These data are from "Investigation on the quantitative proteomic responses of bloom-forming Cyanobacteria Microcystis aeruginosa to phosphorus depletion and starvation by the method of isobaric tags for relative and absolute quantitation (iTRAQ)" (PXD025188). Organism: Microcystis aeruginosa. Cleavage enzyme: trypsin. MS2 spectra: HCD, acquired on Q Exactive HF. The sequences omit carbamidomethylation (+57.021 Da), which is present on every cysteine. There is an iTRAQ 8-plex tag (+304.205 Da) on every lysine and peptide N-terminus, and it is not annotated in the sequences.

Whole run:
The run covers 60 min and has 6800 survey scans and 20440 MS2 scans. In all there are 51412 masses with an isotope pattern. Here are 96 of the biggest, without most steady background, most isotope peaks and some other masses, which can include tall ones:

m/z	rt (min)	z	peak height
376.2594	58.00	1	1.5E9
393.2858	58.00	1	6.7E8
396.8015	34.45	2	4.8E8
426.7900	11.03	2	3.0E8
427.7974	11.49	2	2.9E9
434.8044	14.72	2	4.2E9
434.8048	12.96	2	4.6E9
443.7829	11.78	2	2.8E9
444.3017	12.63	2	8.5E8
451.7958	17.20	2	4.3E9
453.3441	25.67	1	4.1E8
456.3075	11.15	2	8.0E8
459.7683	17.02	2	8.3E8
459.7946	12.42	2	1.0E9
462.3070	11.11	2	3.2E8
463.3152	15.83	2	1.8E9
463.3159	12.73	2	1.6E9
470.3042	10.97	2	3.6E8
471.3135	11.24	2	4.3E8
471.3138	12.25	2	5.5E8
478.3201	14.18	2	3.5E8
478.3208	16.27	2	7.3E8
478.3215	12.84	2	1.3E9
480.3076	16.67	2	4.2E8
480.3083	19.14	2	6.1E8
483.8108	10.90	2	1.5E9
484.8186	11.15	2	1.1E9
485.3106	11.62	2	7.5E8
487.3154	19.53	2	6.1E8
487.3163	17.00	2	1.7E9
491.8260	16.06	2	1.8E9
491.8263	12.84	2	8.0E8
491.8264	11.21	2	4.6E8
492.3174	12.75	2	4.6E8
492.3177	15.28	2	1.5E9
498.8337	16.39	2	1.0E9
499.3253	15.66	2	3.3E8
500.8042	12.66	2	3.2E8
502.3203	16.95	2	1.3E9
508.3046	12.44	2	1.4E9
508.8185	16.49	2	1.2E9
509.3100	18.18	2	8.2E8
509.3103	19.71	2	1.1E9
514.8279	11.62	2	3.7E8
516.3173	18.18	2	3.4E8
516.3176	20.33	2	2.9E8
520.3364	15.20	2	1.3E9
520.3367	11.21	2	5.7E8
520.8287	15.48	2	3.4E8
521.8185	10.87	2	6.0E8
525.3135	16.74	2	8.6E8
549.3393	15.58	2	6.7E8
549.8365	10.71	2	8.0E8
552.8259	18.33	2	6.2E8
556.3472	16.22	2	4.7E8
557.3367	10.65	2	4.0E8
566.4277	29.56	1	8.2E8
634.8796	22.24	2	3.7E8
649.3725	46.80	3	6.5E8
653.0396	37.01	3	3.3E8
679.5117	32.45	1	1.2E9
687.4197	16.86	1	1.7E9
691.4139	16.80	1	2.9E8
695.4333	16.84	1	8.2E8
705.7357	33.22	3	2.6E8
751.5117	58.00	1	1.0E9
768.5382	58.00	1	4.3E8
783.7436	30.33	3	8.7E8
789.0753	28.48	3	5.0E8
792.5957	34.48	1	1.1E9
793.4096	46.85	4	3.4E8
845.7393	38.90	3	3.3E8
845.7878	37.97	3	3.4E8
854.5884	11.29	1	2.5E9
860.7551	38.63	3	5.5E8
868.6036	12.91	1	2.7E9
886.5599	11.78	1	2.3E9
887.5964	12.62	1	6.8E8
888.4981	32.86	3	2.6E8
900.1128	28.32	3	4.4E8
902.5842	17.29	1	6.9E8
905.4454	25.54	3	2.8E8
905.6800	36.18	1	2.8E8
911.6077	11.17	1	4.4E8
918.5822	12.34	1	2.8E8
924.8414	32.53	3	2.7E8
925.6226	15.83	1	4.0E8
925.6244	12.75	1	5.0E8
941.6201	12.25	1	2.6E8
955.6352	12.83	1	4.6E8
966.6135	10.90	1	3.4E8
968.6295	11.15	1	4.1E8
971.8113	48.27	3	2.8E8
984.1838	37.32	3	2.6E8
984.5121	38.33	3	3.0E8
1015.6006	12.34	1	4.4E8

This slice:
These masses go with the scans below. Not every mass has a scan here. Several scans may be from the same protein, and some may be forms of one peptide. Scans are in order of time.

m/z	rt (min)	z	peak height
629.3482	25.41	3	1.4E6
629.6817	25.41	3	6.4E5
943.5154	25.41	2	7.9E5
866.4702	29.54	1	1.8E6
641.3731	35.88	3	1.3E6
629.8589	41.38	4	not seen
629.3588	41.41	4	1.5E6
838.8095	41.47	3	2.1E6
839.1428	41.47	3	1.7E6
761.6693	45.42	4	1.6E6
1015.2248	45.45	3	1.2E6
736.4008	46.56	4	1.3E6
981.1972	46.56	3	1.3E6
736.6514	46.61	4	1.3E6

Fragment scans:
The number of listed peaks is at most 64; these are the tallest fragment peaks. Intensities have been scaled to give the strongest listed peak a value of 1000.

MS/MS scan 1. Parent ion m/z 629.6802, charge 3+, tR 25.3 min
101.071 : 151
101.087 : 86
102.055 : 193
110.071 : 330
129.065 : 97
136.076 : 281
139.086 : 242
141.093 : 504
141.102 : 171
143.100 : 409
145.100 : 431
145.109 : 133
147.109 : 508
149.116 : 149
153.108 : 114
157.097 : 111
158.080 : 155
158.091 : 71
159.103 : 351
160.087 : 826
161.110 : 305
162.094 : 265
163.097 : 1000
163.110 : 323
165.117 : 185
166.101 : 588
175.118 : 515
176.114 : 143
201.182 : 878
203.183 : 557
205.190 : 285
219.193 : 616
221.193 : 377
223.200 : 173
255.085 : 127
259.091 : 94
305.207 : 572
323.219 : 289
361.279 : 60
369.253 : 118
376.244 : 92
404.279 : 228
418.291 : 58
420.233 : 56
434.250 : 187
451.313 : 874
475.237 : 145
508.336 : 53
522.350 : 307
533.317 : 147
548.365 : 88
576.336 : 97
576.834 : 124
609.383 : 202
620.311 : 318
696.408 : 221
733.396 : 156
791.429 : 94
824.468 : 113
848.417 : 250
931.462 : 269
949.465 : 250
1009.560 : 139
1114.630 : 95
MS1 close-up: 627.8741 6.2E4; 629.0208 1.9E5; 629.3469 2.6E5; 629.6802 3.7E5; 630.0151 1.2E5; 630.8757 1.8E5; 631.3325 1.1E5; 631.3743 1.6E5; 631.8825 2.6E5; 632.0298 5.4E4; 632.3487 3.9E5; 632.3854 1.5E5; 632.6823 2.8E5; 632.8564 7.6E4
Peaks accounted for:
451.31 → y1 +K
522.35 → y2 +A
609.38 → y3 +S
696.41 → y4 +S
824.47 → y6 +GA
434.25 → b1 +E
620.31 → b3 +GE
733.40 → b4 +L
848.42 → b5 +D
949.47 → b6 +T
931.46 → b6-H2O
102.06 → Imm-E
305.21 → intact tag
Putative peptide: EGELDTLGASSAK as its M+1 isotope (prob. 99%)

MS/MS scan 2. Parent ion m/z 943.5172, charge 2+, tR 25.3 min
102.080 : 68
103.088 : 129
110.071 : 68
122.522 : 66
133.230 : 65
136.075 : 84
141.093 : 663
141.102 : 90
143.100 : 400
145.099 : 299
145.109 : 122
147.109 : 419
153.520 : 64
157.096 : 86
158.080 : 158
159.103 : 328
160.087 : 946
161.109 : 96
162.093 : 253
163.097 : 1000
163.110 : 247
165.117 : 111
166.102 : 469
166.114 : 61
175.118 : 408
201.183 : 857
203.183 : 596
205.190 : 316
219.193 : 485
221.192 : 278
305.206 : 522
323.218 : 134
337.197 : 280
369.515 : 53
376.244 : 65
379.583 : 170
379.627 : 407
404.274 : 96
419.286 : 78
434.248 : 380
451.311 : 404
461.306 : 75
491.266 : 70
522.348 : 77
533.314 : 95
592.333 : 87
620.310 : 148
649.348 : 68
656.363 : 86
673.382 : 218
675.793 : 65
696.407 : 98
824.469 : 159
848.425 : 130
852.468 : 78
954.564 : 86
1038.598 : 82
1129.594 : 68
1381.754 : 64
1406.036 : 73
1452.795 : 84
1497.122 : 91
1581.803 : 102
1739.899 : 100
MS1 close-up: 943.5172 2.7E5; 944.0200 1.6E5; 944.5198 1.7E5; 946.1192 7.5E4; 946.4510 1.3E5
Peaks accounted for:
451.31 → y1 +K
522.35 → y2 +A
696.41 → y4 +SS
824.47 → y6 +GA
1038.60 → y8 +TL
434.25 → b1 +E
491.27 → b2 +G
620.31 → b3 +E
848.43 → b5 +LD
305.21 → intact tag
Putative peptide: EGELDTLGASSAK (prob. 90%)

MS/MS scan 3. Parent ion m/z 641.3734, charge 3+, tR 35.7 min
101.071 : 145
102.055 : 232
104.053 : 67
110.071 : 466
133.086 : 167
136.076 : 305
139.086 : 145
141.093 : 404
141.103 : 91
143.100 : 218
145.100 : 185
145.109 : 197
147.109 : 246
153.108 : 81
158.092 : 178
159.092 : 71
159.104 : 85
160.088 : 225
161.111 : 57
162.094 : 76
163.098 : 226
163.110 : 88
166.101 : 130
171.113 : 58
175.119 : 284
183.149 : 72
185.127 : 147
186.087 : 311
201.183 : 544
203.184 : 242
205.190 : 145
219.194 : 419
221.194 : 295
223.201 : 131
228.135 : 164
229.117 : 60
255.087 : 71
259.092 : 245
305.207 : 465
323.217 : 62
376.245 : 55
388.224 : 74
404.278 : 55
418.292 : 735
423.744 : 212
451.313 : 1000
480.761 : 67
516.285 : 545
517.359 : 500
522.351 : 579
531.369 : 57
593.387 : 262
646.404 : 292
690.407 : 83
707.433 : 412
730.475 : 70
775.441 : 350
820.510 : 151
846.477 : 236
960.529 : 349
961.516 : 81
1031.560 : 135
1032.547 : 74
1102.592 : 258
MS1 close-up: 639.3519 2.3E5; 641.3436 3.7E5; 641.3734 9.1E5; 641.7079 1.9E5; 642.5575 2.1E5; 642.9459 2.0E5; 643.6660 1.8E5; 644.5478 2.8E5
Peaks accounted for:
451.31 → y1 +K
522.35 → y2 +A
593.39 → y3 +A
707.43 → y4 +N
820.51 → y5 +I
418.29 → b1 +L
517.36 → b2 +V
646.40 → b3 +E
775.44 → b4 +E
846.48 → b5 +A
960.53 → b6 +N
1031.56 → b7 +A
1102.59 → b8 +A
690.41 → y4-NH3
102.06 → Imm-E
305.21 → intact tag
Putative peptide: LVEEANAAINAAK (prob. 99%)

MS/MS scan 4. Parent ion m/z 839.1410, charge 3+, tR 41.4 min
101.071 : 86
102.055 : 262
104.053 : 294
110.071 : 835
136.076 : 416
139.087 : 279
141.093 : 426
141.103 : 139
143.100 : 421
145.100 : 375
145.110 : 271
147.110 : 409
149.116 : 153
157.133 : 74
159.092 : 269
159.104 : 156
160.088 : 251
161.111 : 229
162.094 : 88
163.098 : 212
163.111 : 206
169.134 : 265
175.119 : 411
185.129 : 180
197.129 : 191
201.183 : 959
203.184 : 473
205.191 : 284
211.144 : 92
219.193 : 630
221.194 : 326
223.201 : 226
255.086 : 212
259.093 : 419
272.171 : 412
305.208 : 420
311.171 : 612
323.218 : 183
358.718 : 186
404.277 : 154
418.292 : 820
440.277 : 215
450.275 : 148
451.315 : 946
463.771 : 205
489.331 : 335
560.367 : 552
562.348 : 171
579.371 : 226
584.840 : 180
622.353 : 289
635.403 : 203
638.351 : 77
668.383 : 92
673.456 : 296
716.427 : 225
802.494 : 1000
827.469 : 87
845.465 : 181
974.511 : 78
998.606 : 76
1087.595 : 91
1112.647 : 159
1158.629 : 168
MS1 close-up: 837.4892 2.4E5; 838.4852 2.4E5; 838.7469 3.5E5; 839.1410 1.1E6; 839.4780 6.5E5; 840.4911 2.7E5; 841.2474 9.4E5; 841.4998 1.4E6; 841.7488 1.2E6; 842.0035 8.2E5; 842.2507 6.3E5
Peaks accounted for:
451.32 → y1 +K
579.37 → y2 +Q
716.43 → y3 +H
358.72 → y3^2+
845.47 → y4 +E
974.51 → y5 +E
1087.60 → y6 +L
1158.63 → y7 +A
418.29 → b1 +L
489.33 → b2 +A
560.37 → b3 +A
673.46 → b4 +L
802.49 → b5 +E
998.61 → b7 +PV
1112.65 → b8 +N
562.35 → y2-NH3
827.47 → y4-H2O
311.17 → internal PVN
101.07 → Imm-Q
102.06 → Imm-E
104.05 → Imm-M
110.07 → Imm-H
305.21 → intact tag
Putative peptide: LAALEPVNMLALEEHQK as its M+1 isotope (prob. 99%)

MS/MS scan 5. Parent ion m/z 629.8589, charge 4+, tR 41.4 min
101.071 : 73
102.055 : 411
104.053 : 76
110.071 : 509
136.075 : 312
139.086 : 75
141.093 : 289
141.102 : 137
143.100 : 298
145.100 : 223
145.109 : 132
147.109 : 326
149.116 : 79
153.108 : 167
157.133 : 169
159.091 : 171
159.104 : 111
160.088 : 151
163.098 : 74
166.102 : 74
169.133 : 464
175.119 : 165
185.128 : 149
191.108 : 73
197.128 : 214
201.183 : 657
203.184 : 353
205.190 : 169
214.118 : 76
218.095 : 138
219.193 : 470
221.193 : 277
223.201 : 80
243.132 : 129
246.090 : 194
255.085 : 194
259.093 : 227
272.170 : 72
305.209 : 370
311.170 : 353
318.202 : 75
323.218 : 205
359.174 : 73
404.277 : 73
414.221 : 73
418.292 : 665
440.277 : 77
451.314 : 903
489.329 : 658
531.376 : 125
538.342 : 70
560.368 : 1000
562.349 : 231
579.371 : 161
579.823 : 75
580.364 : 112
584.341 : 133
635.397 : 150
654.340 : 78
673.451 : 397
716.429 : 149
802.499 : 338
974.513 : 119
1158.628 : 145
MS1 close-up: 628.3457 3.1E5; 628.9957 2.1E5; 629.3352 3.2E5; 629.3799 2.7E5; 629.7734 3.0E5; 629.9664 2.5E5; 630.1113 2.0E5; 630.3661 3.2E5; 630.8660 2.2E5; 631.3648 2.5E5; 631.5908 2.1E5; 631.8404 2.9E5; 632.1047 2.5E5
Peaks accounted for:
451.31 → y1 +K
579.37 → y2 +Q
716.43 → y3 +H
974.51 → y5 +EE
1158.63 → y7 +AL
579.82 → y7^2+
418.29 → b1 +L
489.33 → b2 +A
560.37 → b3 +A
673.45 → b4 +L
562.35 → y2-NH3
311.17 → internal PVN
359.17 → internal NML
101.07 → Imm-Q
102.06 → Imm-E
104.05 → Imm-M
110.07 → Imm-H
305.21 → intact tag
Putative peptide: LAALEPVNMLALEEHQK as its M+2 isotope (prob. 75%) / LAALEPVN[Deamidated]MLALEEHQK as its M+1 isotope (prob. 25%)
A deamidated peptide is hard to tell from a heavier isotope of the unmodified one.

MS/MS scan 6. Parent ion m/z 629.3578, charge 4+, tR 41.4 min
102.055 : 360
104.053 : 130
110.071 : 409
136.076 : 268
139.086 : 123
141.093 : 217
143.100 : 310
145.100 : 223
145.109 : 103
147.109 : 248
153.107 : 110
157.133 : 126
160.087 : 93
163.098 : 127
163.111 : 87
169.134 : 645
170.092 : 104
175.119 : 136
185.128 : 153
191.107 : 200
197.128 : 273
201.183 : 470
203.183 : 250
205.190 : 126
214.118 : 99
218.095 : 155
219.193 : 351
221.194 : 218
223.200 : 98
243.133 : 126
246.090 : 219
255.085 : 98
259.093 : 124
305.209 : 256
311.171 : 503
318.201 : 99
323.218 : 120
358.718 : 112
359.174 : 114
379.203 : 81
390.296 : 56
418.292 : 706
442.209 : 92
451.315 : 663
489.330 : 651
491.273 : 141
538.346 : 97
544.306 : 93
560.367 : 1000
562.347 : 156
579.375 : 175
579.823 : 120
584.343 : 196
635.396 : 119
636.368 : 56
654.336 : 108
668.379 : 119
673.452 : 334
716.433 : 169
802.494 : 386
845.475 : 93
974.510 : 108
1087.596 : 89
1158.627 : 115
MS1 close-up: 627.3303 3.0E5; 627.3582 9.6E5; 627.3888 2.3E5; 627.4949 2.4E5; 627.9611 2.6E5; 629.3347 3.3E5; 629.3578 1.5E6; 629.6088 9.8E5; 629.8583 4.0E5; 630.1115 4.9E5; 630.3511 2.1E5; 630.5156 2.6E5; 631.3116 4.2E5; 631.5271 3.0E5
Peaks accounted for:
451.32 → y1 +K
579.38 → y2 +Q
716.43 → y3 +H
358.72 → y3^2+
845.48 → y4 +E
974.51 → y5 +E
1087.60 → y6 +L
544.31 → y6^2+
1158.63 → y7 +A
579.82 → y7^2+
636.37 → y8^2+ +L
418.29 → b1 +L
489.33 → b2 +A
560.37 → b3 +A
673.45 → b4 +L
802.49 → b5 +E
562.35 → y2-NH3
390.30 → a1
157.13 → internal AL-CO
169.13 → internal PV-CO
185.13 → internal AL
197.13 → internal PV
214.12 → internal VN
218.10 → internal NM-CO
243.13 → internal LE
246.09 → internal NM
259.09 → internal EE
311.17 → internal PVN
359.17 → internal NML
442.21 → internal PVNM
102.06 → Imm-E
104.05 → Imm-M
110.07 → Imm-H
305.21 → intact tag
Putative peptide: LAALEPVNMLALEEHQK (prob. 99%)

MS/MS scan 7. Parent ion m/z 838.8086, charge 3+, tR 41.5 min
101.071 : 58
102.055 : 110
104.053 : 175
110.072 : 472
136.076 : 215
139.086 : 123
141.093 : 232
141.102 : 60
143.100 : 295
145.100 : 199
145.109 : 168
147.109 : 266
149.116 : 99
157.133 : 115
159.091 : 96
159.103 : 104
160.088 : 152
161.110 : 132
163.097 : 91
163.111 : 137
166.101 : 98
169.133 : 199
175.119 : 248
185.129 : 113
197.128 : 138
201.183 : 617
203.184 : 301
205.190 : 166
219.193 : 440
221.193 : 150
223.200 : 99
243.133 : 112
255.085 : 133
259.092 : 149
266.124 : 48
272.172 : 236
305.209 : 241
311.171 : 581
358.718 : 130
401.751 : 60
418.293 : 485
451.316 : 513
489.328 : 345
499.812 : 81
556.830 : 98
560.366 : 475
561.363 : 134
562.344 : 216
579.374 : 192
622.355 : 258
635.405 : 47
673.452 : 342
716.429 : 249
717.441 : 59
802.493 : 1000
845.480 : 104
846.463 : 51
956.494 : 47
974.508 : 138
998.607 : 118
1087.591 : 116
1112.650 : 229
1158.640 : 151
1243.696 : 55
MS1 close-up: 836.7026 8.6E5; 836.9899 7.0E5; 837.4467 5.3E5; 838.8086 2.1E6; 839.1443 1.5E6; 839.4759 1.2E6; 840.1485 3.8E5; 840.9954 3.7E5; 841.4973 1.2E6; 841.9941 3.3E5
Same neutral mass as scan 6, in a different charge state and at about the same time. The peaks in common include scan 6's y1, y2, y3, y3^2+, y4, y5, y6 and y7.
Peaks accounted for:
451.32 → y1 +K
579.37 → y2 +Q
716.43 → y3 +H
358.72 → y3^2+
845.48 → y4 +E
974.51 → y5 +E
1087.59 → y6 +L
1158.64 → y7 +A
418.29 → b1 +L
489.33 → b2 +A
560.37 → b3 +A
673.45 → b4 +L
802.49 → b5 +E
998.61 → b7 +PV
1112.65 → b8 +N
1243.70 → b9 +M
561.36 → y2-H2O
562.34 → y2-NH3
956.49 → y5-H2O
157.13 → internal AL-CO
169.13 → internal PV-CO
185.13 → internal AL
197.13 → internal PV
243.13 → internal LE
259.09 → internal EE
266.12 → internal HQ
311.17 → internal PVN
101.07 → Imm-Q
102.06 → Imm-E
104.05 → Imm-M
110.07 → Imm-H
305.21 → intact tag
Putative peptide: LAALEPVNMLALEEHQK (prob. 99%)

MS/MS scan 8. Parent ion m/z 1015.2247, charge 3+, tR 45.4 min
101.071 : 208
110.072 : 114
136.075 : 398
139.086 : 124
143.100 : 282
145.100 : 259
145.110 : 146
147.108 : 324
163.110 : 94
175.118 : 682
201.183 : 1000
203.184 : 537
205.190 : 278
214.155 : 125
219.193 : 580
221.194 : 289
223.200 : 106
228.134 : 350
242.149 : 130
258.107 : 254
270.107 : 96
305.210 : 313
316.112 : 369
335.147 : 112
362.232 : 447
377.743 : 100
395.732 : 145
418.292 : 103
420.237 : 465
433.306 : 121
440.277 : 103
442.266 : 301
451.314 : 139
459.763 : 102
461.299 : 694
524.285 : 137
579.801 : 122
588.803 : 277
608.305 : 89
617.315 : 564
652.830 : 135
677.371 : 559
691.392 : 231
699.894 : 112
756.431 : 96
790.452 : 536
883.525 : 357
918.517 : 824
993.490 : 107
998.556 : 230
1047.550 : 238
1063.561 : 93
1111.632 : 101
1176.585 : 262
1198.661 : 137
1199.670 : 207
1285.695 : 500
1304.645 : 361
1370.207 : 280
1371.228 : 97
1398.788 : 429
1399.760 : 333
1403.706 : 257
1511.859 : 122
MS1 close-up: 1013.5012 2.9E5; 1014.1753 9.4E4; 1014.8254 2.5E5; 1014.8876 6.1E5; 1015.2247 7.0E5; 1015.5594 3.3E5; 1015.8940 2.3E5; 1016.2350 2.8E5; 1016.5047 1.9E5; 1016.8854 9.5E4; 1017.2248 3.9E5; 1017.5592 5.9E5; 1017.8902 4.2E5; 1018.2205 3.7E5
Peaks accounted for:
175.12 → y1 +R
377.74 → y3^2+ +FK
883.53 → y4 +E
442.27 → y4^2+
998.56 → y5 +D
1111.63 → y6 +I
1198.66 → y7 +S
1285.70 → y8 +S
1398.79 → y9 +L
699.89 → y9^2+
1511.86 → y10 +I
756.43 → y10^2+
362.23 → b1 +G
461.30 → b2 +V
677.37 → b4 +SE
790.45 → b5 +L
918.52 → b6 +Q
1047.55 → b7 +E
1176.59 → b8 +E
1304.65 → b10 +GA
1403.71 → b11 +V
691.39 → y9-NH3^2+
433.31 → a2
214.16 → internal LQ-CO
228.13 → internal VQ
242.15 → internal LQ
258.11 → internal QE
316.11 → internal EEG
101.07 → Imm-Q
305.21 → intact tag
1199.67 → y7 13C
Putative peptide: GVSELQEEGAVQILSSIDEFKR as its M+1 isotope (prob. 95%)

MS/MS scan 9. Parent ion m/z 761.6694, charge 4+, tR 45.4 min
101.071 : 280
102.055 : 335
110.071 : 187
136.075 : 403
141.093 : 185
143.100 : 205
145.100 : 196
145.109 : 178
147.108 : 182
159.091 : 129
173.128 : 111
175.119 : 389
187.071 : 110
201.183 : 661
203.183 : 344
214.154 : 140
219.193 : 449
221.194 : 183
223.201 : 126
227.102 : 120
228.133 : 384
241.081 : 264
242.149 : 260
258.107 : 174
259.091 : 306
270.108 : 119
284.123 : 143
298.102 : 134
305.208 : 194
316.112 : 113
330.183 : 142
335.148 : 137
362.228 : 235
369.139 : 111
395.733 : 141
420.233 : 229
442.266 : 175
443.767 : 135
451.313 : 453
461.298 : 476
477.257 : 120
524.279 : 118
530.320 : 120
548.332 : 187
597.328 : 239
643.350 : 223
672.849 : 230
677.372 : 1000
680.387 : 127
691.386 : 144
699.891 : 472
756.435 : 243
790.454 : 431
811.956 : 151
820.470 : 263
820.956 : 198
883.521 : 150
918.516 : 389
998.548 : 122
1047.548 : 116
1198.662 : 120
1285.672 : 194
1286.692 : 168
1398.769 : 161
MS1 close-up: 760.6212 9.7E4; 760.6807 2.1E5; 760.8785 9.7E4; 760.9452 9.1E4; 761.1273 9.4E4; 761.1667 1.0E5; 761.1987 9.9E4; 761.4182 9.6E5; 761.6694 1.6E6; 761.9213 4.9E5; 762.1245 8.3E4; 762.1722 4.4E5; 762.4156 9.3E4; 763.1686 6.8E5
Peaks accounted for:
175.12 → y1 +R
883.52 → y4 +EFK
442.27 → y4^2+
998.55 → y5 +D
1198.66 → y7 +SI
643.35 → y8^2+ +S
1398.77 → y9 +L
699.89 → y9^2+
756.44 → y10^2+ +I
820.47 → y11^2+ +Q
362.23 → b1 +G
461.30 → b2 +V
548.33 → b3 +S
677.37 → b4 +E
790.45 → b5 +L
918.52 → b6 +Q
1047.55 → b7 +E
691.39 → y9-NH3^2+
811.96 → y11-NH3^2+
530.32 → b3-H2O
228.13 → internal GAV
258.11 → internal EGA
298.10 → internal EEG-H2O
316.11 → internal EEG
101.07 → Imm-Q
102.06 → Imm-E
305.21 → intact tag
Putative peptide: GVSELQEEGAVQILSSIDEFKR as its M+1 isotope (prob. 95%)

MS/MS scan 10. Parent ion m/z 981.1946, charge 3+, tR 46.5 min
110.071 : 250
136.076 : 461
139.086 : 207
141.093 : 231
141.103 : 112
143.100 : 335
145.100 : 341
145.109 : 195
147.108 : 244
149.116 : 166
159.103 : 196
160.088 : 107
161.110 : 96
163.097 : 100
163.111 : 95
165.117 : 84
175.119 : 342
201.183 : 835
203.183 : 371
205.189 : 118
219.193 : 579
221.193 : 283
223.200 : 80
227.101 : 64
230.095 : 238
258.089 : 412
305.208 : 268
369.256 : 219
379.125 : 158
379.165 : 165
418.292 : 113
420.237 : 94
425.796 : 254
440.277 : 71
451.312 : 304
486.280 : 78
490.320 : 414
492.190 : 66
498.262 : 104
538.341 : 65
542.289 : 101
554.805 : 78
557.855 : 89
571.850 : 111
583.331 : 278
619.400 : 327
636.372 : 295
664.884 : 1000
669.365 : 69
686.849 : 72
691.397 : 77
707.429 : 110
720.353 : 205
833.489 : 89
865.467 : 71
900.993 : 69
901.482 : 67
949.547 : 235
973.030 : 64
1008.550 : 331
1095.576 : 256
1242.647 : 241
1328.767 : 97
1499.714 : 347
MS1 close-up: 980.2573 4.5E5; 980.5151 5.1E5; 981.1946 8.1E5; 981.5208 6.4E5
Peaks accounted for:
175.12 → y1 +R
669.37 → y5
1008.55 → y8 +PEL
1095.58 → y9 +S
1242.65 → y10 +F
1499.71 → y12 +PC
369.26 → b1^2+ +K
425.80 → b2^2+ +L
490.32 → b3^2+ +E
571.85 → b4^2+ +Y
636.37 → b5^2+ +E
1328.77 → b6 +G
664.88 → b6^2+
492.19 → internal PCFS
136.08 → Imm-Y
305.21 → intact tag
Putative peptide: KLEYEGIPCFSPELFAYLR as its M+1 isotope (prob. 99%)

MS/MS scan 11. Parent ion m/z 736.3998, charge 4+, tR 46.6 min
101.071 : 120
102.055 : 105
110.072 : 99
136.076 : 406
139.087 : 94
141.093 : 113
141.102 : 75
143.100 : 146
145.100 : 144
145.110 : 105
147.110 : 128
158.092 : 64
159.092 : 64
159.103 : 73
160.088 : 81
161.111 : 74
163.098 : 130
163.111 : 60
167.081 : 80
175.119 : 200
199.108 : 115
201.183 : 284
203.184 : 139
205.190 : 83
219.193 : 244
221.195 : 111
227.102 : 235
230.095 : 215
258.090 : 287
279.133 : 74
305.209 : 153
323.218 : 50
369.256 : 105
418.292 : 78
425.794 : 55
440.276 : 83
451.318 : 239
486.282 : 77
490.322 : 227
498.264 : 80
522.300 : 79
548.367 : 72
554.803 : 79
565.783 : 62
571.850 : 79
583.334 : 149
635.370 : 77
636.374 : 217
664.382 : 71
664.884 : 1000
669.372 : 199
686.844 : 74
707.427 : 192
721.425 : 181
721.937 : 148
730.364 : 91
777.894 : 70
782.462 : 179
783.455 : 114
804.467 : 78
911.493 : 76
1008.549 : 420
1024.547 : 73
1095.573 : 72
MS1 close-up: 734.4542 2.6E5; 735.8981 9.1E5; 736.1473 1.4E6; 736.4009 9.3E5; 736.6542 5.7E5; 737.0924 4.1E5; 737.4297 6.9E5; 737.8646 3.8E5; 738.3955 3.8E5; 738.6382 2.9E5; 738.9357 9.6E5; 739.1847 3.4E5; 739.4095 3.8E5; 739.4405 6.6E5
Peaks accounted for:
175.12 → y1 +R
522.30 → y4 +AYL
669.37 → y5 +F
782.46 → y6 +L
911.49 → y7 +E
1008.55 → y8 +P
1095.57 → y9 +S
369.26 → b1^2+ +K
425.79 → b2^2+ +L
490.32 → b3^2+ +E
571.85 → b4^2+ +Y
636.37 → b5^2+ +E
664.88 → b6^2+ +G
721.43 → b7^2+ +I
158.09 → y1-NH3
102.06 → Imm-E
136.08 → Imm-Y
305.21 → intact tag
Putative peptide: KLEYEGIPCFSPELFAYLR as its M+2 isotope (prob. 99%)

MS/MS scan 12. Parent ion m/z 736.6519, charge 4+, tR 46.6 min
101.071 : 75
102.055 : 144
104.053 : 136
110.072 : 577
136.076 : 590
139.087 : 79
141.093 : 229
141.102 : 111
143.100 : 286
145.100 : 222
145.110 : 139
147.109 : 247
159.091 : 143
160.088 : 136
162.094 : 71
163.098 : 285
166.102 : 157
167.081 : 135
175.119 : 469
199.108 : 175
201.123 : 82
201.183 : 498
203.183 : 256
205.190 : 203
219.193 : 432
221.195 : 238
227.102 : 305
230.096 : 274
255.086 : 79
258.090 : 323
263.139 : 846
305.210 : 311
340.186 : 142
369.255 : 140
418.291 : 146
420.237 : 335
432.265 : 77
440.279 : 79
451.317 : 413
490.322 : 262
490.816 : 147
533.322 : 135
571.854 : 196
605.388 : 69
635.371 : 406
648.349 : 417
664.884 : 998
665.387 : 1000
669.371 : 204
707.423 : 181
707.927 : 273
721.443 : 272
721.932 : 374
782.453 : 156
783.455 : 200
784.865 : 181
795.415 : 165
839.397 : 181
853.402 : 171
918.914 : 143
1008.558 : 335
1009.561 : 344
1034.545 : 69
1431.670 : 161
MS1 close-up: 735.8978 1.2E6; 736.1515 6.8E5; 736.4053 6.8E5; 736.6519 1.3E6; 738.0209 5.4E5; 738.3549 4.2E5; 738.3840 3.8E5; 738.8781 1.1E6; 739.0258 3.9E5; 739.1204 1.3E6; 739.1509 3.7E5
Peaks accounted for:
175.12 → y1 +R
669.37 → y5
782.45 → y6 +L
1008.56 → y8 +PE
369.26 → b1^2+ +K
490.32 → b3^2+ +LE
571.85 → b4^2+ +Y
664.88 → b6^2+ +EG
721.44 → b7^2+ +I
340.19 → internal PEL
102.06 → Imm-E
136.08 → Imm-Y
305.21 → intact tag
665.39 → b6^2+ 13C
783.46 → y6 13C
1009.56 → y8 13C
Putative peptide: KLEYEGIPCFSPELFAYLR as its M+3 isotope (prob. 99%)

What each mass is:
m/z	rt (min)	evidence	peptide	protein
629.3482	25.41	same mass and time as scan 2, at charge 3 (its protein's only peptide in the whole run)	EGELDTLGASSAK	Chitinase (B0JIF4) (rests on one peptide)
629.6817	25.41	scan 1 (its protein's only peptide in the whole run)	EGELDTLGASSAK as its M+1 isotope	Chitinase (B0JIF4) (rests on one peptide)
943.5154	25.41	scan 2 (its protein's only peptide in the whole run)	EGELDTLGASSAK	Chitinase (B0JIF4) (rests on one peptide)
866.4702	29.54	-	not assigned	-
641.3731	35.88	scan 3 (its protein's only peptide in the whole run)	LVEEANAAINAAK	Uncharacterized protein (B0JUP4) (rests on one peptide)
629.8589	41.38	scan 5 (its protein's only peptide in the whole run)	LAALEPVNMLALEEHQK as its M+2 isotope (uncertain)	smc (rests on one peptide)
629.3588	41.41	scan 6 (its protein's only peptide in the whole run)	LAALEPVNMLALEEHQK	smc (rests on one peptide)
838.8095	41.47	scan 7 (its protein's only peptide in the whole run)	LAALEPVNMLALEEHQK	smc (rests on one peptide)
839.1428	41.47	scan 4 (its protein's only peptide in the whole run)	LAALEPVNMLALEEHQK as its M+1 isotope	smc (rests on one peptide)
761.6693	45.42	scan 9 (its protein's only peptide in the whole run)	GVSELQEEGAVQILSSIDEFKR as its M+1 isotope	prfC (rests on one peptide)
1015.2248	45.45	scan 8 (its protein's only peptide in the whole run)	GVSELQEEGAVQILSSIDEFKR as its M+1 isotope	prfC (rests on one peptide)
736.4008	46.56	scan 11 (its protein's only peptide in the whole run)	KLEYEGIPCFSPELFAYLR as its M+2 isotope	prfC (rests on one peptide)
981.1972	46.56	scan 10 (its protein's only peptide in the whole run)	KLEYEGIPCFSPELFAYLR as its M+1 isotope	prfC (rests on one peptide)
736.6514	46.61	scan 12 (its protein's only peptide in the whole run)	KLEYEGIPCFSPELFAYLR as its M+3 isotope	prfC (rests on one peptide)

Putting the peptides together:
- Scans 8, 9, 10, 11 and 12: 2 peptides of Peptide chain release factor 3 (prfC, B0JIY7). These scans cover residues 390-408 and 421-442 of its 544 residues.